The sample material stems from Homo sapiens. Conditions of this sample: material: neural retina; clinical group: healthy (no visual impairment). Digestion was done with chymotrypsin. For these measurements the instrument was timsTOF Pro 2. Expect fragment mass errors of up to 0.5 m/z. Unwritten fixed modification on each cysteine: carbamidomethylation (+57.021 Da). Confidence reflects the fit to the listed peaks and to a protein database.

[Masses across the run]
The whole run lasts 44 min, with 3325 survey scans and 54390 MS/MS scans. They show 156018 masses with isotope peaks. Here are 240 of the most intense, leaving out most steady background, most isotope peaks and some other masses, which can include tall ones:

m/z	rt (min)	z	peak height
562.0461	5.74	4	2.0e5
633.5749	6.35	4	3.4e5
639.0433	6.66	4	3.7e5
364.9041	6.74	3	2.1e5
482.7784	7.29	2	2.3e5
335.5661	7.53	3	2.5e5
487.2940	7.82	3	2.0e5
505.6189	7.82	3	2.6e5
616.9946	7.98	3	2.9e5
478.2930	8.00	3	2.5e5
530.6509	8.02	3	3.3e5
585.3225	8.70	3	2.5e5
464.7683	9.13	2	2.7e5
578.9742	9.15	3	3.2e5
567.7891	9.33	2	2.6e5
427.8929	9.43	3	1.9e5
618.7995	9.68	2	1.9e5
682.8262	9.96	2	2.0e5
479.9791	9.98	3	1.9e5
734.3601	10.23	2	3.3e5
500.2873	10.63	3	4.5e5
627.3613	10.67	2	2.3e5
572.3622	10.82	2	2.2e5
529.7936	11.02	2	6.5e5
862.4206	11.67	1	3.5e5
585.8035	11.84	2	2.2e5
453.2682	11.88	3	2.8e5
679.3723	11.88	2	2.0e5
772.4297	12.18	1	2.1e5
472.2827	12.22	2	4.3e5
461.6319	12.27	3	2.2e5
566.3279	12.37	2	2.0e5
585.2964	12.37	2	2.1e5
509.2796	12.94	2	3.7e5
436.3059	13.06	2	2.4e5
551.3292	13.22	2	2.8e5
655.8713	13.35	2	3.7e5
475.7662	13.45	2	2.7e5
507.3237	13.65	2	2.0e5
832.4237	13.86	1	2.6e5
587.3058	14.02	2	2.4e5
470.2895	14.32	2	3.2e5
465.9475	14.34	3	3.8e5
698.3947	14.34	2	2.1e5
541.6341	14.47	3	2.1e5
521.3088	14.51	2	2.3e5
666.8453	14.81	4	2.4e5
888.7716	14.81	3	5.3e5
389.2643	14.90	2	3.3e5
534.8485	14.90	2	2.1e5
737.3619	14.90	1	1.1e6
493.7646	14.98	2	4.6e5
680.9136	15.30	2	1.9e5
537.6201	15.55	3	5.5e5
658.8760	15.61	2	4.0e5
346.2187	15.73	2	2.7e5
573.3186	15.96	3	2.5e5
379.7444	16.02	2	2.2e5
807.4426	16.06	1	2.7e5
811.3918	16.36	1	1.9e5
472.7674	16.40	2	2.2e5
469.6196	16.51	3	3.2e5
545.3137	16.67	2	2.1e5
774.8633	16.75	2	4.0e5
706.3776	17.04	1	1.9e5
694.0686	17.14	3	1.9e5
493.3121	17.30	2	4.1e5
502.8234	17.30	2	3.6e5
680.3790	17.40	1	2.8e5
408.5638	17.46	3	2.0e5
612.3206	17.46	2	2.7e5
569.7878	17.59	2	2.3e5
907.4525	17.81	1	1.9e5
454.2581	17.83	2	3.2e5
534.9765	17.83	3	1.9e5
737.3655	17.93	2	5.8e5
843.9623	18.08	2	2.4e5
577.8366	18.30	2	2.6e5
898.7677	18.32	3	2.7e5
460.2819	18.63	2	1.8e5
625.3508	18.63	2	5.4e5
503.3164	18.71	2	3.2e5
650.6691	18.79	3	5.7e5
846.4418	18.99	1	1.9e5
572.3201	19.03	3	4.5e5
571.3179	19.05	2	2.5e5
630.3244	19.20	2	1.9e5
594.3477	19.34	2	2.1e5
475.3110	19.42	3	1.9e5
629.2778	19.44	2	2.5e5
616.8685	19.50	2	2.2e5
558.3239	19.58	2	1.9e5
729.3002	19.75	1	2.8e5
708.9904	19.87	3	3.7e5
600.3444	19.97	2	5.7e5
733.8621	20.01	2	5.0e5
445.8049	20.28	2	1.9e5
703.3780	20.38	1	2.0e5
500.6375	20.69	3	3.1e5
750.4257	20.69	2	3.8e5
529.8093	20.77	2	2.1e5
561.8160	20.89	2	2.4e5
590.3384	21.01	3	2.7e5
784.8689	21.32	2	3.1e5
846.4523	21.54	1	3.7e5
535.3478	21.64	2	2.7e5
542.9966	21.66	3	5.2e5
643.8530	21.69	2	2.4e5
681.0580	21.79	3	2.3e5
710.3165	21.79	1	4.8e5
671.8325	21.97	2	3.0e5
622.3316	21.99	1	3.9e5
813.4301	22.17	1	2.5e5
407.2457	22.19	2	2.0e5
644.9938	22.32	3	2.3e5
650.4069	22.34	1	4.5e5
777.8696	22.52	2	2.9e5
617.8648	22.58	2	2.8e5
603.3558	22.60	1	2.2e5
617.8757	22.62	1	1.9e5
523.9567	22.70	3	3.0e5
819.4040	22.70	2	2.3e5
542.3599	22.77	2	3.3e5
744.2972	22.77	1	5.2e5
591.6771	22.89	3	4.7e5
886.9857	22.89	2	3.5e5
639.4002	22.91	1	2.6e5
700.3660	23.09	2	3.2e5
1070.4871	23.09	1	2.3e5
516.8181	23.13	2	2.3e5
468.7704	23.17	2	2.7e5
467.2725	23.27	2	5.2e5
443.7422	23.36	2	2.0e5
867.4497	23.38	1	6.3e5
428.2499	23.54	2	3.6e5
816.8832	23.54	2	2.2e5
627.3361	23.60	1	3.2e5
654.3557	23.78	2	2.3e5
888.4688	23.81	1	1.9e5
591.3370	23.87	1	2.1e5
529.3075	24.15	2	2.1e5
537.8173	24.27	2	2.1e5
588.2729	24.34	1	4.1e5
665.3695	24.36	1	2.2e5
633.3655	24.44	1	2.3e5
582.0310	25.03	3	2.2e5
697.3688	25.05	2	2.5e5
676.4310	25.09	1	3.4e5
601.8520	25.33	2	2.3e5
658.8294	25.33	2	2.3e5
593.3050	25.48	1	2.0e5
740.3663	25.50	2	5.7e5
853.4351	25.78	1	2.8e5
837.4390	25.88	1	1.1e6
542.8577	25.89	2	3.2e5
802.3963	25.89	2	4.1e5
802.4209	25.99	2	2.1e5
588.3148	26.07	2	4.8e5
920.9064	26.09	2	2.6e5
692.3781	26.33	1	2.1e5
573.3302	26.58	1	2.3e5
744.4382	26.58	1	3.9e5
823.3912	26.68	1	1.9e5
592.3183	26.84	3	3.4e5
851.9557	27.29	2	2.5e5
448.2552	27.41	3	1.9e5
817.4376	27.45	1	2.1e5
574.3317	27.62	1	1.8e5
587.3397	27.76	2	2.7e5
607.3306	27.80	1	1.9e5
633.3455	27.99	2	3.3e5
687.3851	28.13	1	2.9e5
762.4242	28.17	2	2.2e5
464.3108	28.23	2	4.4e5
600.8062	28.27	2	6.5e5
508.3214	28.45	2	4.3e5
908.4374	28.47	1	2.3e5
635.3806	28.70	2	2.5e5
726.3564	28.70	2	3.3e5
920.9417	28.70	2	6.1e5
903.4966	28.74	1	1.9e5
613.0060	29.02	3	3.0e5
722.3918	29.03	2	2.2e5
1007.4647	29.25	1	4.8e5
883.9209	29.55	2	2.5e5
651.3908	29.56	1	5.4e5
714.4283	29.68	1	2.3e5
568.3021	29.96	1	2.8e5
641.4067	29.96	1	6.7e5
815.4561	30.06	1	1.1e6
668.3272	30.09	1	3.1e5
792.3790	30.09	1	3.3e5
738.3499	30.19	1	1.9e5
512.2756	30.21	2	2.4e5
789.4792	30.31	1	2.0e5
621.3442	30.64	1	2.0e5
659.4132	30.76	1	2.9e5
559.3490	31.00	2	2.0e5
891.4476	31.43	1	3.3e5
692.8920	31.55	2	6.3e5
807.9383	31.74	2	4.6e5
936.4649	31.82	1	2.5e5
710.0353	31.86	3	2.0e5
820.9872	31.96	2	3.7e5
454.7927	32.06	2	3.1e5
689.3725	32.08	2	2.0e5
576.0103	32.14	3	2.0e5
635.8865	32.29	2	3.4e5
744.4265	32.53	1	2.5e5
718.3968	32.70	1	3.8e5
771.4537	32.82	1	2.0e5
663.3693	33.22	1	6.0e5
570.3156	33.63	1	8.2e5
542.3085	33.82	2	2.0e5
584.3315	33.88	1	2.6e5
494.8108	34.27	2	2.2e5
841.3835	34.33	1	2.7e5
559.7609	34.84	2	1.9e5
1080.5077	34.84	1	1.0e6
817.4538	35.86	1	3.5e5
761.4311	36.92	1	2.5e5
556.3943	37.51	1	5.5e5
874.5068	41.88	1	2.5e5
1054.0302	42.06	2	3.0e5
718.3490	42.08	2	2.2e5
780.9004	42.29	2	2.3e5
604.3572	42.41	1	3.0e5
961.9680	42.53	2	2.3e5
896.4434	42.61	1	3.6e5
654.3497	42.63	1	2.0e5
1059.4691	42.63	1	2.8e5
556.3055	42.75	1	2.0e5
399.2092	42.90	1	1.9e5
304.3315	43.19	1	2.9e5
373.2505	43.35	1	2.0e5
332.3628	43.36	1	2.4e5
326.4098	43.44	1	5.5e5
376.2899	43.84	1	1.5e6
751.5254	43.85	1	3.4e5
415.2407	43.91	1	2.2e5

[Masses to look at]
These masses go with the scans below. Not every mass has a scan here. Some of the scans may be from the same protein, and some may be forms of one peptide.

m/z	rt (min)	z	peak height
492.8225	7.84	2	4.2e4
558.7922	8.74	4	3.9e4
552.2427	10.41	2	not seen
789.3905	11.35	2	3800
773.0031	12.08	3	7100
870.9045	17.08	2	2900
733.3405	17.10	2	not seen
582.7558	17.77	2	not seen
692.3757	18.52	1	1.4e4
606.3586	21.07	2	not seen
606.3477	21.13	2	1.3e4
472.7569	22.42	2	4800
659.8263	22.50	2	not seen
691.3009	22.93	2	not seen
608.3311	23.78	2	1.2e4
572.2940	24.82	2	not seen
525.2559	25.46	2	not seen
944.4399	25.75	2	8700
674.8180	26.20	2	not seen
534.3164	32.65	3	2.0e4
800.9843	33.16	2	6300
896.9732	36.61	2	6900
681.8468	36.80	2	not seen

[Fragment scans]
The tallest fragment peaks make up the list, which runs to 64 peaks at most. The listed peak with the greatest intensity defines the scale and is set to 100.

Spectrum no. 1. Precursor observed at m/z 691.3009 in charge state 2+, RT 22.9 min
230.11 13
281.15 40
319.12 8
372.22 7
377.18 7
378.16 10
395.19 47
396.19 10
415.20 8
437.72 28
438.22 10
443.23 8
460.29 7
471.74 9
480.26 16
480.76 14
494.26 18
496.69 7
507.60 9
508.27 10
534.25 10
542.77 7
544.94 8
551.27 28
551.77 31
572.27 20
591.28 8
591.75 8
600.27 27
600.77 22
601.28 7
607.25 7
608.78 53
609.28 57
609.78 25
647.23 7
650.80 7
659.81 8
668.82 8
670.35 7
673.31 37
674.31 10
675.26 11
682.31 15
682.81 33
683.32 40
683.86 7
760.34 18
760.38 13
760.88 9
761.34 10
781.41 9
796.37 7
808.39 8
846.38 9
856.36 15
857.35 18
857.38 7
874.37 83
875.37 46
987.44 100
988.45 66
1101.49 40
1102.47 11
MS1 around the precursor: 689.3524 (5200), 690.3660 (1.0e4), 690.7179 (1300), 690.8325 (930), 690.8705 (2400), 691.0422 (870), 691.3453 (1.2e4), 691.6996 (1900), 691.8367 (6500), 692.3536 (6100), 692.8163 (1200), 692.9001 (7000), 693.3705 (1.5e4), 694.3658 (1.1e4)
Peaks accounted for:
281.15 → y2
395.19 → y3
508.27 → y4
443.23 → b4
572.27 → b5
673.31 → b6
760.34 → b7
874.37 → b8
437.72 → b8(2+)
987.44 → b9
494.26 → b9(2+)
1101.49 → b10
551.27 → b10(2+)
608.78 → b11(2+)
377.18 → y3-18
378.16 → y3-17
856.36 → b8-18
857.35 → b8-17
415.20 → a4
846.38 → a8
682.31 → p-18(2+)
396.19 → y3 13C
674.31 → b6 13C
875.37 → b8 13C
988.45 → b9 13C
1102.47 → b10 13C
Peptide candidates:
- TGFHETSNINDF | high
From: Glutamine synthetase (GLUL, P15104)

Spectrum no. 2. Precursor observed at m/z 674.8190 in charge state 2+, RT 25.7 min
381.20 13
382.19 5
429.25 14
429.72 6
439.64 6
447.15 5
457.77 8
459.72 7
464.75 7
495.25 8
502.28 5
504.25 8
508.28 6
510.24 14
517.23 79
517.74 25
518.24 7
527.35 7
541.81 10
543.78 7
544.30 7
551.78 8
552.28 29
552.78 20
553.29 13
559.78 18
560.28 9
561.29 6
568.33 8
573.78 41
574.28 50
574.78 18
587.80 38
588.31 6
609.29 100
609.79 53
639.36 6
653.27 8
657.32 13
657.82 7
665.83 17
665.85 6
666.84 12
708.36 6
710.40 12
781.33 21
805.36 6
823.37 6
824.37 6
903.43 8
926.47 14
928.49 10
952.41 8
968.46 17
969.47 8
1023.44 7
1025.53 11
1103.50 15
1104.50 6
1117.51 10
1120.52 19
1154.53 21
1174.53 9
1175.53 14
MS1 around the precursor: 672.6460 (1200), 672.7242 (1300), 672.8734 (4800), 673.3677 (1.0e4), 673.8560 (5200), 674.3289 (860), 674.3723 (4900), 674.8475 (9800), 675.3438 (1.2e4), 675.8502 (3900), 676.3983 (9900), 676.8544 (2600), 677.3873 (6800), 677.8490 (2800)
Peaks accounted for:
568.33 → y5
710.40 → y7
968.46 → y9
1154.53 → y10
381.20 → b3
510.24 → b4
781.33 → b7
517.23 → b9(2+)
573.78 → b10(2+)
609.29 → b11(2+)
665.83 → p-18(2+)
969.47 → y9 13C
Peptide candidates:
- GHWEEAAHDLAL | high
From: Hsc70-interacting protein (ST13, P50502) (or a close relative)

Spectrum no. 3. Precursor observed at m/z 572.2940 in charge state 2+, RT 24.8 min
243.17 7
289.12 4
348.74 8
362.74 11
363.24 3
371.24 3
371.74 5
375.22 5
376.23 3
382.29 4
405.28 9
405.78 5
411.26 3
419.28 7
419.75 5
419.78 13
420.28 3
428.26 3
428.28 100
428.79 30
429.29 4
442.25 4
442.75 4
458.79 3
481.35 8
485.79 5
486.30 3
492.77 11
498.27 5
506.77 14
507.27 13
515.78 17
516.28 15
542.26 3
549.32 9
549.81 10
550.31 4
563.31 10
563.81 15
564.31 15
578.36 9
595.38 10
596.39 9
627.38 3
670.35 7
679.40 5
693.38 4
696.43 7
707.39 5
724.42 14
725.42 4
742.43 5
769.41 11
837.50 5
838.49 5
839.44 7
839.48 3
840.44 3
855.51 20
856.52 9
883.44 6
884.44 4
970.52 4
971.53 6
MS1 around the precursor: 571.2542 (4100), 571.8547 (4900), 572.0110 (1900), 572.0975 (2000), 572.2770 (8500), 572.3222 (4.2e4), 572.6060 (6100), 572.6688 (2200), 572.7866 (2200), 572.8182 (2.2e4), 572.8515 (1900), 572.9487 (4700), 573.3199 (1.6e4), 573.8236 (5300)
Peaks accounted for:
375.22 → y3
855.51 → y7
428.28 → y7(2+)
970.52 → y8
289.12 → b2
542.26 → b4
670.35 → b5
769.41 → b6
883.44 → b7
506.77 → b8(2+)
243.17 → y2-18
837.50 → y7-18
563.31 → p-18(2+)
856.52 → y7 13C
Peptide candidates:
- (+42.01)-MDPRKVNEL | high
From: Hsc70-interacting protein (ST13, P50502) (or a close relative)

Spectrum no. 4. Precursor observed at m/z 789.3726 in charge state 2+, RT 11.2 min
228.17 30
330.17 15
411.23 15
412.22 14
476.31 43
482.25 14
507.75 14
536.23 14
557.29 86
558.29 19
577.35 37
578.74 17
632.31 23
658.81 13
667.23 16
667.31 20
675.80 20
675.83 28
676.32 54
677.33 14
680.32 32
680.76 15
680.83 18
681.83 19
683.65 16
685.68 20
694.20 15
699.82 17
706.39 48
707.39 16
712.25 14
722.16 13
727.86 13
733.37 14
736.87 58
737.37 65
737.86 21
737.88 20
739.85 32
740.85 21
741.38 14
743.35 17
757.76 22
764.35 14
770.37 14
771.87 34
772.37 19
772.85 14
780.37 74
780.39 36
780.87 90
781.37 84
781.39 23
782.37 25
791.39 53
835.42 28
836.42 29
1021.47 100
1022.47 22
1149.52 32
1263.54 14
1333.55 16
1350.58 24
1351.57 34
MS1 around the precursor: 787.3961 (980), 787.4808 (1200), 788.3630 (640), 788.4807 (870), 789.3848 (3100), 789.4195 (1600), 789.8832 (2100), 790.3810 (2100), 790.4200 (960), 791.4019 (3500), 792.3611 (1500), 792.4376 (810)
Peaks accounted for:
476.31 → y4
577.35 → y5
706.39 → y6
835.42 → y7
1021.47 → y9
1149.52 → y10
1263.54 → y11
632.31 → y11(2+)
1350.58 → y12
675.83 → y12(2+)
739.85 → y13(2+)
228.17 → b2
557.29 → b5
743.35 → b7
680.32 → b12(2+)
736.87 → b13(2+)
1333.55 → y12-17
411.23 → b4-18
780.37 → p-18(2+)
558.29 → b5 13C
707.39 → y6 13C
1022.47 → y9 13C
Peptide candidates:
- VQSNQGEEETTRIS | high
From: Thioredoxin-like protein 1 (TXNL1, O43396)

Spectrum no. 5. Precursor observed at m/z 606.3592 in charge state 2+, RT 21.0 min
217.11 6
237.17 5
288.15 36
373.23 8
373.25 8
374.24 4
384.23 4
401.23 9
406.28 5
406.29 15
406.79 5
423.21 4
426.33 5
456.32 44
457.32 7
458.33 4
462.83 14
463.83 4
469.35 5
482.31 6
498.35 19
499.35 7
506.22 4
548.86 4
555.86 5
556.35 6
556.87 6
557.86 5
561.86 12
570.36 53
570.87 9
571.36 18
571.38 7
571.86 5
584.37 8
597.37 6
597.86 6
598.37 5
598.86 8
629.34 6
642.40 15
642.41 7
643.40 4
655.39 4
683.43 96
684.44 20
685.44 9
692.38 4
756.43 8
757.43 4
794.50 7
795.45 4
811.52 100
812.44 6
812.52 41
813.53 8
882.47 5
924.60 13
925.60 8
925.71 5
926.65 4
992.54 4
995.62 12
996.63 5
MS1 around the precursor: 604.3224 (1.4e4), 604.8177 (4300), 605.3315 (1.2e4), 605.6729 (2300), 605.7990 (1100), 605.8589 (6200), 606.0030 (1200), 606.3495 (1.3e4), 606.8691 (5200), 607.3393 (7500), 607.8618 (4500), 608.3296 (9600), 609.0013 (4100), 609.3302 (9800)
Peaks accounted for:
456.32 → y4
570.36 → y5
683.43 → y6
811.52 → y7
406.29 → y7(2+)
924.60 → y8
462.83 → y8(2+)
995.62 → y9
498.35 → y9(2+)
555.86 → y10(2+)
217.11 → b2
288.15 → b3
401.23 → b4
642.40 → b6
756.43 → b7
561.86 → b10(2+)
794.50 → y7-17
992.54 → b9-17
373.23 → a4
597.37 → p-18(2+)
457.32 → y4 13C
684.44 → y6 13C
757.43 → b7 13C
795.45 → y7-17 13C
812.44 → y7 13C
925.60 → y8 13C
996.63 → y9 13C
Peptide candidates:
- TDAIKLNPRLA | high
From: Hsc70-interacting protein (ST13, P50502) (or a close relative)

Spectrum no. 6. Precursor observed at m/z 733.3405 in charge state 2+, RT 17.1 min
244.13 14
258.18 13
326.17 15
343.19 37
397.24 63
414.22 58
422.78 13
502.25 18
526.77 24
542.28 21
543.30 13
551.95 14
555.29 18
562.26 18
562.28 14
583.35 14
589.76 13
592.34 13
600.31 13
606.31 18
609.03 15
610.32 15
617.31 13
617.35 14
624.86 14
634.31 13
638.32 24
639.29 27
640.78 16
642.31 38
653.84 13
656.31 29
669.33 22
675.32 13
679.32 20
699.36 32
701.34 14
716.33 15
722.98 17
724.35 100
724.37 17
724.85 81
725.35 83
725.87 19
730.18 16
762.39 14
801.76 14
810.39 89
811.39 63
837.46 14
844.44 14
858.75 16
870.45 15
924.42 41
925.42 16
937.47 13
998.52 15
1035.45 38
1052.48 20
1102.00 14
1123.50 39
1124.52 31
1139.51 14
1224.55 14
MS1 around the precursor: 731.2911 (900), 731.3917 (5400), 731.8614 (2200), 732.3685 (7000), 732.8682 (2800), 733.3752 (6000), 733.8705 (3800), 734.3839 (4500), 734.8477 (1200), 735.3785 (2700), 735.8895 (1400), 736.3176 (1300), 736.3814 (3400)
Peaks accounted for:
397.24 → y3
642.31 → y5
810.39 → y7
924.42 → y8
1052.48 → y9
526.77 → y9(2+)
1123.50 → y10
562.26 → y10(2+)
669.33 → y12(2+)
244.13 → b2
343.19 → b3
414.22 → b4
542.28 → b5
656.31 → b6
1035.45 → y9-17
326.17 → b3-17
638.32 → b6-18
639.29 → b6-17
1139.51 → b11-17
724.35 → p-18(2+)
925.42 → y8 13C
1124.52 → y10 13C
Peptide candidates:
- QDVAQNPANMSKY | high
From: Hsc70-interacting protein (ST13, P50502) (or a close relative)

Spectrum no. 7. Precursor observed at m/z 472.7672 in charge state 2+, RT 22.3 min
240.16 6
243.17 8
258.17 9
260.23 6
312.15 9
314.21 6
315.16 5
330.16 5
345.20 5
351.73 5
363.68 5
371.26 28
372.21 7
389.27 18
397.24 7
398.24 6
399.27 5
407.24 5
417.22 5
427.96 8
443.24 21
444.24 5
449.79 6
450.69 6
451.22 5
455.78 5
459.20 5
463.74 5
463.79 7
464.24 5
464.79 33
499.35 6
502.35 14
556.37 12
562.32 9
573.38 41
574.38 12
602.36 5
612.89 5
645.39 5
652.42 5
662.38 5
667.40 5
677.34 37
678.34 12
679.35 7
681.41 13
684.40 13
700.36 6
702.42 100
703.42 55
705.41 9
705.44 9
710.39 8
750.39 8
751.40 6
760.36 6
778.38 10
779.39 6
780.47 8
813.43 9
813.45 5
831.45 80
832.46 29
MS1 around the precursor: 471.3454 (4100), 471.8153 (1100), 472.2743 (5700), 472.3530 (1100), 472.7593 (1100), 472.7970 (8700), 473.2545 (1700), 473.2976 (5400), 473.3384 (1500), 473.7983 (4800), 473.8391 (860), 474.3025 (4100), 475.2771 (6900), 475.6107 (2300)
Peaks accounted for:
260.23 → y2
389.27 → y3
502.35 → y4
573.38 → y5
702.42 → y6
351.73 → y6(2+)
831.45 → y7
243.17 → b2
443.24 → b4
556.37 → b5
813.43 → b7
371.26 → y3-18
684.40 → y6-18
667.40 → b6-18
444.24 → b4 13C
574.38 → y5 13C
703.42 → y6 13C
832.46 → y7 13C
Peptide candidates:
- IEEAIEKL | high
From: Glutamine synthetase (GLUL, P15104)

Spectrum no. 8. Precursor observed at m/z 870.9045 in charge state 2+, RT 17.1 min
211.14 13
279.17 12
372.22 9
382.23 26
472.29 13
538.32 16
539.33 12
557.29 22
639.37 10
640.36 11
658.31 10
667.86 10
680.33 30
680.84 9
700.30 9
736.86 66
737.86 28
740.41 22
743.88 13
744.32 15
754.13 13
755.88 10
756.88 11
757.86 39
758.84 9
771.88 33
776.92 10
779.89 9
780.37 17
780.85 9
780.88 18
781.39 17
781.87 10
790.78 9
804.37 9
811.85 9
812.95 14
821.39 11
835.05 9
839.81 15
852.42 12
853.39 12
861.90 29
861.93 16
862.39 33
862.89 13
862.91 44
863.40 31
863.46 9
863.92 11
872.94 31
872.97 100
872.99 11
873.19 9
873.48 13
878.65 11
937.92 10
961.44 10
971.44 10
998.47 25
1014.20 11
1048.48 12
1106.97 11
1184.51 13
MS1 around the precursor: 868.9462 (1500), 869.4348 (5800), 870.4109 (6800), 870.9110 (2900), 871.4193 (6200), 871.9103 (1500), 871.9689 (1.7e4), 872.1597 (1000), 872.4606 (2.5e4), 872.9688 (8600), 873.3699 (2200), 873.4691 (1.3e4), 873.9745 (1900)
Compared with scan 4, this peptide measures about 163.06 Da heavier. Recurring here: scan 4's b5 and b13(2+). Shifted by that mass, divided by the ion's charge: that scan's y4 to 639.37 (y5 here), y5 to 740.41 (y6 here), y7 to 998.47 (y8 here), y9 to 1184.51 (y10 here), y13(2+) to 821.39 (y14(2+) here).
Peaks accounted for:
382.23 → y3
538.32 → y4
639.37 → y5
740.41 → y6
998.47 → y8
1184.51 → y10
821.39 → y14(2+)
557.29 → b5
736.86 → b13(2+)
852.42 → y7-17
211.14 → b2-17
862.39 → p-18(2+)
Peptide candidates:
- VQSNQGEEETTRISY | high
From: Thioredoxin-like protein 1 (TXNL1, O43396)

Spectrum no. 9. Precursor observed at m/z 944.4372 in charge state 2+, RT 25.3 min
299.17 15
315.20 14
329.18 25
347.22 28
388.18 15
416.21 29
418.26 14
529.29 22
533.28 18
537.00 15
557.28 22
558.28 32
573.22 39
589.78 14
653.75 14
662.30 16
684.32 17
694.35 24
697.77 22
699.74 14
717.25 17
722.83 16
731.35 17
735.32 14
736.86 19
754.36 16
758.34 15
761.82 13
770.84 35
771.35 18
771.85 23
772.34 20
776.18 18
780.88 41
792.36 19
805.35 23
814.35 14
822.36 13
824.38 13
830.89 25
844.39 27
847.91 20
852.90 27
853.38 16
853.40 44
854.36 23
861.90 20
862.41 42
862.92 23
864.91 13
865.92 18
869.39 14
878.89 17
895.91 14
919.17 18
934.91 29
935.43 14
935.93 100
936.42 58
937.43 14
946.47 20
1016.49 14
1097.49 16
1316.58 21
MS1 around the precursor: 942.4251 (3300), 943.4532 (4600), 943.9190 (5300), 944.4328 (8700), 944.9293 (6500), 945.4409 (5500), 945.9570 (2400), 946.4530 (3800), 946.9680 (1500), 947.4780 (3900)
Relative to scan 4, the neutral mass is about 310.13 Da heavier. Recurring here: that scan's b5. Shifted by that mass, divided by the ion's charge: that scan's y6 to 1016.49 (y8 here), y12(2+) to 830.89 (y14(2+) here).
Peaks accounted for:
329.18 → y2
416.21 → y3
529.29 → y4
1016.49 → y8
573.22 → y9(2+)
830.89 → y14(2+)
315.20 → b3
557.28 → b5
869.39 → y7-18
935.93 → p-18(2+)
936.42 → p-17(2+)
Peptide candidates:
- VQSNQGEEETTRISYF | fairly high
From: Thioredoxin-like protein 1 (TXNL1, O43396)

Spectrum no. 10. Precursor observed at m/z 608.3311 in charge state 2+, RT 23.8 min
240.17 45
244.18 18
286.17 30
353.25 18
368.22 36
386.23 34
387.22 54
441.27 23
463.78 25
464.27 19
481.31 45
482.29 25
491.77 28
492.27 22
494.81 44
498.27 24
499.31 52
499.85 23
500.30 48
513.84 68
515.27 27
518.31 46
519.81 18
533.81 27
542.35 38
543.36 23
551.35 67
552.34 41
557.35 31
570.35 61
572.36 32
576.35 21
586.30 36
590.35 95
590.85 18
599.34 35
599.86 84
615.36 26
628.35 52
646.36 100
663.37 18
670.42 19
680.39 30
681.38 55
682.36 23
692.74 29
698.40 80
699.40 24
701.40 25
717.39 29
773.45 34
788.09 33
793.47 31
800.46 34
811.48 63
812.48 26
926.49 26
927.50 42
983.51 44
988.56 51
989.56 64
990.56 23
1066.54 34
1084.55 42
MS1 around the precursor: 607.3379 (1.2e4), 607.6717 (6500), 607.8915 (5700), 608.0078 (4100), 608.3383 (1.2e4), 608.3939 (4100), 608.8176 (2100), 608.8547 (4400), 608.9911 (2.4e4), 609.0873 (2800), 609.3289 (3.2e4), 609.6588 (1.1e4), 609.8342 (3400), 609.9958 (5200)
Peaks accounted for:
518.31 → y5
646.36 → y6
717.39 → y7
386.23 → b3
499.31 → b4
570.35 → b5
698.40 → b6
811.48 → b7
926.49 → b8
463.78 → b8(2+)
983.51 → b9
492.27 → b9(2+)
1084.55 → b10
240.17 → b2-18
368.22 → b3-18
481.31 → b4-18
680.39 → b6-18
793.47 → b7-18
1066.54 → b10-18
670.42 → a6
599.34 → p-18(2+)
Peptide candidates:
- EKQLAQIDGTL | high
From: Charged multivesicular body protein 4b (CHMP4B, Q9H444) (or a close relative)

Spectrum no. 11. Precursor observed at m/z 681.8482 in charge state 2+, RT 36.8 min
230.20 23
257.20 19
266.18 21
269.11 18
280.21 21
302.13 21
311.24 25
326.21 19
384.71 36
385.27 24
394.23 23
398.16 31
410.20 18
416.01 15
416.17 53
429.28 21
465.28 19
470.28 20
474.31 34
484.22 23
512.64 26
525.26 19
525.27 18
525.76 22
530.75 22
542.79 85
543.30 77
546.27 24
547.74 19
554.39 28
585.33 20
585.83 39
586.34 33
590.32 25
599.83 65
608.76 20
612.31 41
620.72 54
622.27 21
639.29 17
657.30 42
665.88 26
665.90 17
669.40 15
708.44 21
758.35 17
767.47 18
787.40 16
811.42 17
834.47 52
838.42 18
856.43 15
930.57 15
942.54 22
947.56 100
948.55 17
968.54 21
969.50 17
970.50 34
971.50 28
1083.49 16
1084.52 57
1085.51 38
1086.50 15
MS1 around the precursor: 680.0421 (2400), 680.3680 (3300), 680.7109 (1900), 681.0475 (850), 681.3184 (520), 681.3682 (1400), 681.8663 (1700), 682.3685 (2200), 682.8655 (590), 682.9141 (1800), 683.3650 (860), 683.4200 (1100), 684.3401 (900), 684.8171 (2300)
Peaks accounted for:
394.23 → y3
834.47 → y7
947.56 → y8
474.31 → y8(2+)
230.20 → b2
416.17 → b4
657.30 → b6
856.43 → b8
1084.52 → b10
542.79 → b10(2+)
930.57 → y8-17
269.11 → b3-18
398.16 → b4-18
639.29 → b6-18
838.42 → b8-18
948.55 → y8 13C
1085.51 → b10 13C
Peptide candidates:
- NDGELQKAIDLF | high
From: Hsc70-interacting protein (ST13, P50502) (or a close relative)

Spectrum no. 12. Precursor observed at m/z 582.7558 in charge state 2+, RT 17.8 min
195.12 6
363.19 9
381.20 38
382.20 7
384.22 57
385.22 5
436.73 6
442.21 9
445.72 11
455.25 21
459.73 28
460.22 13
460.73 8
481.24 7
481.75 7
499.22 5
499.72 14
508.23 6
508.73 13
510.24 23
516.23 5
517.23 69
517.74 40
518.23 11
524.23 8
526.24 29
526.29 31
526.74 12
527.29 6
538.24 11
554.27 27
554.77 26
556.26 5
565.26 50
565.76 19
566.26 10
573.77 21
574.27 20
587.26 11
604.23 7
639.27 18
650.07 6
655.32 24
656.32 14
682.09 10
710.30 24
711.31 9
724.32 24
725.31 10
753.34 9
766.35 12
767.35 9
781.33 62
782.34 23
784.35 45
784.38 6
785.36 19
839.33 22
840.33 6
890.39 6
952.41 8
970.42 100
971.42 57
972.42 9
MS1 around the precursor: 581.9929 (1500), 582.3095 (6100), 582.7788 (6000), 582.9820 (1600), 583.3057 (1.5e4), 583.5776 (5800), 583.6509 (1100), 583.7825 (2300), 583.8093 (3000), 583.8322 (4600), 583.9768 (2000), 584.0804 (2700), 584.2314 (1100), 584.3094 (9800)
Compared with scan 2, the neutral mass is about 184.13 Da lighter. Shared peaks include that scan's b3, b4, b7 and b9(2+). Moved by the same mass: scan 2's y5 to 384.22 (y3 here), y7 to 526.29 (y5 here), y9 to 784.35 (y7 here), y10 to 970.42 (y8 here).
Peaks accounted for:
384.22 → y3
455.25 → y4
526.29 → y5
655.32 → y6
784.35 → y7
970.42 → y8
554.27 → y9(2+)
195.12 → b2
381.20 → b3
510.24 → b4
639.27 → b5
710.30 → b6
781.33 → b7
459.73 → b8(2+)
517.23 → b9(2+)
508.23 → y5-18
766.35 → y7-18
952.41 → y8-18
363.19 → b3-18
753.34 → a7
890.39 → a8
573.77 → p-18(2+)
382.20 → b3 13C
385.22 → y3 13C
711.31 → b6 13C
782.34 → b7 13C
971.42 → y8 13C
Peptide candidates:
- GHWEEAAHDL | high
From: Hsc70-interacting protein (ST13, P50502) (or a close relative)

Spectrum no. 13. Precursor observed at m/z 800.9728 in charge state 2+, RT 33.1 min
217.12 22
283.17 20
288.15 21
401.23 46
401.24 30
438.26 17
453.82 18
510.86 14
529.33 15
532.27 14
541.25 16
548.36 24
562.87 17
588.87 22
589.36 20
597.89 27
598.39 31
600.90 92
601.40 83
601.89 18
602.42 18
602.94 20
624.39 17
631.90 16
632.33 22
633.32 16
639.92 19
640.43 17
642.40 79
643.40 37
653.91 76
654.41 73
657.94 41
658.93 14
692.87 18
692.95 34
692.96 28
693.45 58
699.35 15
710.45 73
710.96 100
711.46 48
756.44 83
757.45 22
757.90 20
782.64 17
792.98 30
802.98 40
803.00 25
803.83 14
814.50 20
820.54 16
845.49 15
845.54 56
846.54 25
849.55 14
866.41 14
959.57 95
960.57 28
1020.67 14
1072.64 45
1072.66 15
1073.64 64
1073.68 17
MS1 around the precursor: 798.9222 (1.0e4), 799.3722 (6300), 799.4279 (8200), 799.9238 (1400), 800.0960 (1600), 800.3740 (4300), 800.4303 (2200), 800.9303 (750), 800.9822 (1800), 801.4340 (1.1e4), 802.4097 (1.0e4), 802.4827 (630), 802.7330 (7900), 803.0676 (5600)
Compared with scan 5, this peptide measures about 389.23 Da heavier. The peaks in common include that scan's b2, b3, b4, b6 and b7. Shifted by that mass, divided by the ion's charge: that scan's y4 to 845.54 (y7 here), y5 to 959.57 (y8 here), y6 to 1072.64 (y9 here), y7(2+) to 600.90 (y10(2+) here), y9(2+) to 692.95 (y12(2+) here).
Peaks accounted for:
845.54 → y7
959.57 → y8
1072.64 → y9
600.90 → y10(2+)
692.95 → y12(2+)
217.12 → b2
288.15 → b3
401.23 → b4
529.33 → b5
642.40 → b6
756.44 → b7
653.91 → b12(2+)
710.45 → b13(2+)
624.39 → b6-18
643.40 → b6 13C
757.45 → b7 13C
846.54 → y7 13C
960.57 → y8 13C
Peptide candidates:
- TDAIKLNPRLAILY | high
From: Hsc70-interacting protein (ST13, P50502) (or a close relative)

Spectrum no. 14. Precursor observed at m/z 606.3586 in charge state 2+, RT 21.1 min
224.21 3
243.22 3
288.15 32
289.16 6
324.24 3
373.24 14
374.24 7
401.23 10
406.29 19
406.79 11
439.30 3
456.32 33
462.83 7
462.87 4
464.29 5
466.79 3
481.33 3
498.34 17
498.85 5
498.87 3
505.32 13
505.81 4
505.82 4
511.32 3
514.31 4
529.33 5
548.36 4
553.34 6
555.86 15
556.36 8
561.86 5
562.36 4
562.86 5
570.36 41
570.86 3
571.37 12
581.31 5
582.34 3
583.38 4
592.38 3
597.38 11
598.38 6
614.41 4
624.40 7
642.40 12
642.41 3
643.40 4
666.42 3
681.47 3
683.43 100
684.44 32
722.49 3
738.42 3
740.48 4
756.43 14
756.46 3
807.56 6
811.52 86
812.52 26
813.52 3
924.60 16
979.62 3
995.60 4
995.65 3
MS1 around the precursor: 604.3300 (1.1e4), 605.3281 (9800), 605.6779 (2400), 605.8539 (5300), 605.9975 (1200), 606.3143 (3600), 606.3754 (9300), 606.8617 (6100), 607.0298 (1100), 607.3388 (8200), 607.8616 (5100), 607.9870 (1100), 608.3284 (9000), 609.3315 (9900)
The same precursor as scan 5 and at about the same time. Recurring here: that scan's y6, y7, y7(2+), y8, y8(2+), y9, y9(2+) and y10(2+).
Peaks accounted for:
456.32 → y4
570.36 → y5
683.43 → y6
811.52 → y7
406.29 → y7(2+)
924.60 → y8
462.83 → y8(2+)
995.60 → y9
498.34 → y9(2+)
555.86 → y10(2+)
288.15 → b3
401.23 → b4
529.33 → b5
642.40 → b6
756.43 → b7
505.32 → b9(2+)
439.30 → y4-17
553.34 → y5-17
666.42 → y6-17
511.32 → b5-18
624.40 → b6-18
738.42 → b7-18
373.24 → a4
614.41 → a6
597.38 → p-18(2+)
684.44 → y6 13C
812.52 → y7 13C
Peptide candidates:
- TDAIKLNPRLA | high
From: Hsc70-interacting protein (ST13, P50502) (or a close relative)

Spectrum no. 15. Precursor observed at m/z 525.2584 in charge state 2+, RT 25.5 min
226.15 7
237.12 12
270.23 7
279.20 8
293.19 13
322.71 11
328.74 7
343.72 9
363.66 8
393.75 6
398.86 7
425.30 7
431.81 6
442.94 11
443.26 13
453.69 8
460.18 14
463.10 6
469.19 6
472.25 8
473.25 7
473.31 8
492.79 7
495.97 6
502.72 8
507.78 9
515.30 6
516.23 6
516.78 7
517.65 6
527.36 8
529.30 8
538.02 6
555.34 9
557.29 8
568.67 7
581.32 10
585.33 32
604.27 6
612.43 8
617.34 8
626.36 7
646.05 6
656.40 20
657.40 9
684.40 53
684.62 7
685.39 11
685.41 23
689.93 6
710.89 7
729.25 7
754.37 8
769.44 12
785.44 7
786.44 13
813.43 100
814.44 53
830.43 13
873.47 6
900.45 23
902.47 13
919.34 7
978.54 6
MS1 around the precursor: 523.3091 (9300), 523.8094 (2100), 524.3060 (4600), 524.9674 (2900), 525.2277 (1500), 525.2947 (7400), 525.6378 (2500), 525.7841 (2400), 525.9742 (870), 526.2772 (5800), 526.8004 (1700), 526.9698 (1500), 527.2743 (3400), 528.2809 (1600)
Peaks accounted for:
237.12 → y2
270.23 → b2
585.33 → b4
293.19 → b4(2+)
684.40 → b5
813.43 → b6
900.45 → b7
919.34 → y7-17
557.29 → a4
656.40 → a5
785.44 → a6
814.44 → b6 13C
Peptide candidates:
- LREWVESM | high
From: Hsc70-interacting protein (ST13, P50502) (or a close relative)

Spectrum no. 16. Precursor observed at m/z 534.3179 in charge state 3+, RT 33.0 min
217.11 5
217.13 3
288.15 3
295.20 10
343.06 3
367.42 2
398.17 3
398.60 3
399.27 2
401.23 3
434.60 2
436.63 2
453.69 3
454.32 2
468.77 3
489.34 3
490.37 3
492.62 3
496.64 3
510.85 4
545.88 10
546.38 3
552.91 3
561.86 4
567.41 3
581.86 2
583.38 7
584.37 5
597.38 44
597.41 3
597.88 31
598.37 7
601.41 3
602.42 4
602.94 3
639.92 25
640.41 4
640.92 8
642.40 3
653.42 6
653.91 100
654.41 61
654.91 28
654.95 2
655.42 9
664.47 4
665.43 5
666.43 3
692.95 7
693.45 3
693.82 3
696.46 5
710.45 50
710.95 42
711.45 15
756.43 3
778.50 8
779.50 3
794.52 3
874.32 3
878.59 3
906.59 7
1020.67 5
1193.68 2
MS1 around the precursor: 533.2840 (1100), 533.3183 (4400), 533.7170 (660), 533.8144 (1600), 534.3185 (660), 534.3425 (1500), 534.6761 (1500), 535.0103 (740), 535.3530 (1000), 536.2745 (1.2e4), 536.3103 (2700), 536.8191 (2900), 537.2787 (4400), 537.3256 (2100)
Same neutral mass as scan 13, in a different charge state and at about the same time. Shared peaks include that scan's b2, b3, b4, b6, b7, b12(2+), b13(2+) and y12(2+).
Peaks accounted for:
295.20 → y2
692.95 → y12(2+)
217.11 → b2
288.15 → b3
401.23 → b4
642.40 → b6
756.43 → b7
561.86 → b10(2+)
1193.68 → b11
597.38 → b11(2+)
653.91 → b12(2+)
710.45 → b13(2+)
Peptide candidates:
- TDAIKLNPRLAILY | high
From: Hsc70-interacting protein (ST13, P50502) (or a close relative)

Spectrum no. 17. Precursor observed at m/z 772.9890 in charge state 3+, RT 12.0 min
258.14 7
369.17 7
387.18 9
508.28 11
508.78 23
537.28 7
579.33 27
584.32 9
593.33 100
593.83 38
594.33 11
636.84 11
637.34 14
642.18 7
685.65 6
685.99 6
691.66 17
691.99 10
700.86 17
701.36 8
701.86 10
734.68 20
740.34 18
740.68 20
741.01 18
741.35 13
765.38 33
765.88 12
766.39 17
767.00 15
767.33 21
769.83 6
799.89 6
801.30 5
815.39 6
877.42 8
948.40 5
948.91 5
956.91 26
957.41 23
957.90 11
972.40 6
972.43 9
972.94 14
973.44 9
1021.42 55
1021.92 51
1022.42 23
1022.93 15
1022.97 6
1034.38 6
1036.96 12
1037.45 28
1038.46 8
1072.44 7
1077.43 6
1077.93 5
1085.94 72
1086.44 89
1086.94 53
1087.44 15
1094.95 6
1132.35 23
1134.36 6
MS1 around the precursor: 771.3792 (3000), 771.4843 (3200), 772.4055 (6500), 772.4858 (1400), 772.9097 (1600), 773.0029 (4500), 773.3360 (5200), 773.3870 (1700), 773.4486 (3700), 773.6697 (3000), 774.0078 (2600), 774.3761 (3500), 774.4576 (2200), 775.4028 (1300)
Peaks accounted for: none made
Peptide candidates: no confident match

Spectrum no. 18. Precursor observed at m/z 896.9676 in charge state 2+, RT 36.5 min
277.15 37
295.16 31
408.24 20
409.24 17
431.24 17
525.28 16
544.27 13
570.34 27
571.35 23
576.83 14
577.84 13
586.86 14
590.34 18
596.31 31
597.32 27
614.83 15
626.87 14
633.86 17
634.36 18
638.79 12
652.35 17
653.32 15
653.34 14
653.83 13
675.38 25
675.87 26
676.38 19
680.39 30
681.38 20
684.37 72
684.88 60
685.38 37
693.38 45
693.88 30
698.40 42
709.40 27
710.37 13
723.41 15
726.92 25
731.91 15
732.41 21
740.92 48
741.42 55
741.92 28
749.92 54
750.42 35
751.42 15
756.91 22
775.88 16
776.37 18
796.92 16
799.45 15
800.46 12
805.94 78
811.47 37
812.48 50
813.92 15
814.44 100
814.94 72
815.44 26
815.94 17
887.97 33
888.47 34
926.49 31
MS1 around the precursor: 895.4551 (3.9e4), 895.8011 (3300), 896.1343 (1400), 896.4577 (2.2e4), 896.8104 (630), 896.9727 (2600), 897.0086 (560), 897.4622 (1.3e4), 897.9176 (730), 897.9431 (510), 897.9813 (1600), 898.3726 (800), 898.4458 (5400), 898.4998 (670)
Against scan 10, the neutral mass is about 577.27 Da heavier. The peaks in common include scan 10's b5, b6, b7 and b8.
Peaks accounted for:
295.16 → y2
408.24 → y3
596.31 → y5
709.40 → y6
570.34 → b5
698.40 → b6
811.47 → b7
926.49 → b8
693.38 → b13(2+)
749.92 → b14(2+)
814.44 → b15(2+)
680.39 → b6-18
887.97 → p-18(2+)
710.37 → y6 13C
Peptide candidates:
- EKQLAQIDGTLSTIEF | high
From: Charged multivesicular body protein 4b (CHMP4B, Q9H444) (or a close relative)

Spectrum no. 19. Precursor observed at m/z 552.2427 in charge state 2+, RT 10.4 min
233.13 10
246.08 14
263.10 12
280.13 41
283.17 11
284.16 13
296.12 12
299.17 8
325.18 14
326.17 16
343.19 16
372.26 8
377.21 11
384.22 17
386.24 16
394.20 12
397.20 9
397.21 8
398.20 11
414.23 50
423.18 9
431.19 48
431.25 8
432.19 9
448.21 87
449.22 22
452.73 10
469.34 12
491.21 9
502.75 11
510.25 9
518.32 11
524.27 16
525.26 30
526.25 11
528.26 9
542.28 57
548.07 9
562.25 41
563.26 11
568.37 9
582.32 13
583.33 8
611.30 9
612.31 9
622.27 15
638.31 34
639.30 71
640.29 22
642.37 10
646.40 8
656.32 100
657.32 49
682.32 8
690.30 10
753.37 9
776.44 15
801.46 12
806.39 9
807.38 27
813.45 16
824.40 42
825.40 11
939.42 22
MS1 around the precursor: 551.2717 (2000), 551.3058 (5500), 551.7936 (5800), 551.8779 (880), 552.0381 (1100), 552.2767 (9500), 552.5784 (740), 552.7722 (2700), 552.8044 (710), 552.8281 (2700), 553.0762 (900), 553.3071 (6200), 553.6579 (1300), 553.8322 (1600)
Compared with scan 6, this peptide measures about 362.20 Da lighter. Recurring here: scan 6's b3, b4, b5 and b6. Shifted by that mass: scan 6's y5 to 280.13 (y2 here), y7 to 448.21 (y4 here), y8 to 562.25 (y5 here), y9 to 690.30 (y6 here).
Peaks accounted for:
280.13 → y2
448.21 → y4
562.25 → y5
690.30 → y6
343.19 → b3
414.23 → b4
542.28 → b5
656.32 → b6
753.37 → b7
824.40 → b8
263.10 → y2-17
431.19 → y4-17
325.18 → b3-18
326.17 → b3-17
397.20 → b4-17
524.27 → b5-18
525.26 → b5-17
638.31 → b6-18
639.30 → b6-17
806.39 → b8-18
807.38 → b8-17
386.24 → a4
449.22 → y4 13C
526.25 → b5-17 13C
563.26 → y5 13C
640.29 → b6-17 13C
657.32 → b6 13C
825.40 → b8 13C
Peptide candidates:
- QDVAQNPANM(+15.99) | high
From: Hsc70-interacting protein (ST13, P50502) (or a close relative)

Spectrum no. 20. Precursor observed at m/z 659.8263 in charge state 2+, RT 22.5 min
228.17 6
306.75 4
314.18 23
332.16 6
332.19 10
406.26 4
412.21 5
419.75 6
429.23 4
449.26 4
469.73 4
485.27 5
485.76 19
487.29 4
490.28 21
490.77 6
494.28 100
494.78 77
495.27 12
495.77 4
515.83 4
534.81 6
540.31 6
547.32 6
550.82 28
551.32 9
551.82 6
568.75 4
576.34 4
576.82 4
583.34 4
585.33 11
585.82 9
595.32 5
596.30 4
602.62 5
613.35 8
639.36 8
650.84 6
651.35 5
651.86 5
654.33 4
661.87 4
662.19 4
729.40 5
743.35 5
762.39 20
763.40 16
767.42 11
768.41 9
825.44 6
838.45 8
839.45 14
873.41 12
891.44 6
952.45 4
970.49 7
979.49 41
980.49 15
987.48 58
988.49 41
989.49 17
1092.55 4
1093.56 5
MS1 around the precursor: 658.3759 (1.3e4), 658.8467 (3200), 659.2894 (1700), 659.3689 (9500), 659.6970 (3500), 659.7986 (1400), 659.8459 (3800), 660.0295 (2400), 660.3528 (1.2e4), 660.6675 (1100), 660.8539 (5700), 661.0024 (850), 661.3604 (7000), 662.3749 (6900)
Peaks accounted for:
576.34 → y5
762.39 → y7
987.48 → y9
494.28 → y9(2+)
550.82 → y10(2+)
332.19 → b3
429.23 → b4
743.35 → b7
873.41 → y8-17
314.18 → b3-18
540.31 → b5-17
952.45 → b9-18
585.33 → b11(2+) or y11-18(2+)
650.84 → p-18(2+)
988.49 → y9 13C
Peptide candidates:
- MSLPQGEKVQAM | high
From: Glutamine synthetase (GLUL, P15104)

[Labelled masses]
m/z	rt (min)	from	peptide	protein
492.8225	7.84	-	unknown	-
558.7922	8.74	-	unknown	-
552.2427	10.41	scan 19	QDVAQNPANM(+15.99)	ST13 (or a close relative)
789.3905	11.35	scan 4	VQSNQGEEETTRIS	TXNL1
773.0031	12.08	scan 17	unknown	-
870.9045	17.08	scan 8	VQSNQGEEETTRISY	TXNL1
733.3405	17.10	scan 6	QDVAQNPANMSKY	ST13 (or a close relative)
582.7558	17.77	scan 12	GHWEEAAHDL	ST13 (or a close relative)
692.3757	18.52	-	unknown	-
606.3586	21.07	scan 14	TDAIKLNPRLA	ST13 (or a close relative)
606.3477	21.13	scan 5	TDAIKLNPRLA	ST13 (or a close relative)
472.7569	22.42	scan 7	IEEAIEKL	GLUL
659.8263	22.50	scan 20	MSLPQGEKVQAM	GLUL
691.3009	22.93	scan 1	TGFHETSNINDF	GLUL
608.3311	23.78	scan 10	EKQLAQIDGTL	CHMP4B (or a close relative)
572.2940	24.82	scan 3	(+42.01)-MDPRKVNEL	ST13 (or a close relative)
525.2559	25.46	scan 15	LREWVESM	ST13 (or a close relative)
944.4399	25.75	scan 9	VQSNQGEEETTRISYF	TXNL1
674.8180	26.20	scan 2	GHWEEAAHDLAL	ST13 (or a close relative)
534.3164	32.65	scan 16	TDAIKLNPRLAILY	ST13 (or a close relative)
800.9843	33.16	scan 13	TDAIKLNPRLAILY	ST13 (or a close relative)
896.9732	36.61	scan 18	EKQLAQIDGTLSTIEF	CHMP4B (or a close relative)
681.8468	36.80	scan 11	NDGELQKAIDLF	ST13 (or a close relative)

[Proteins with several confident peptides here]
- Scans 1, 7 and 20: 3 peptides of Glutamine synthetase (GLUL, P15104). These scans cover residues 18-29, 270-277 and 301-312 of its 373 residues.
- Scans 2, 3, 5, 6, 11, 12, 13, 14, 15, 16 and 19: 9 peptides of Hsc70-interacting protein (ST13, P50502). These scans cover residues 1-9, 31-38, 126-151, 196-207 and 336-348 of its 369 residues. Each could also come from a close relative.
- Scans 4, 8 and 9: 3 peptides of Thioredoxin-like protein 1 (TXNL1, O43396). These scans cover residues 248-263 of its 289 residues.
- Scans 10 and 18: 2 peptides of Charged multivesicular body protein 4b (CHMP4B, Q9H444). These scans cover residues 76-91 of its 224 residues. Each could also come from a close relative.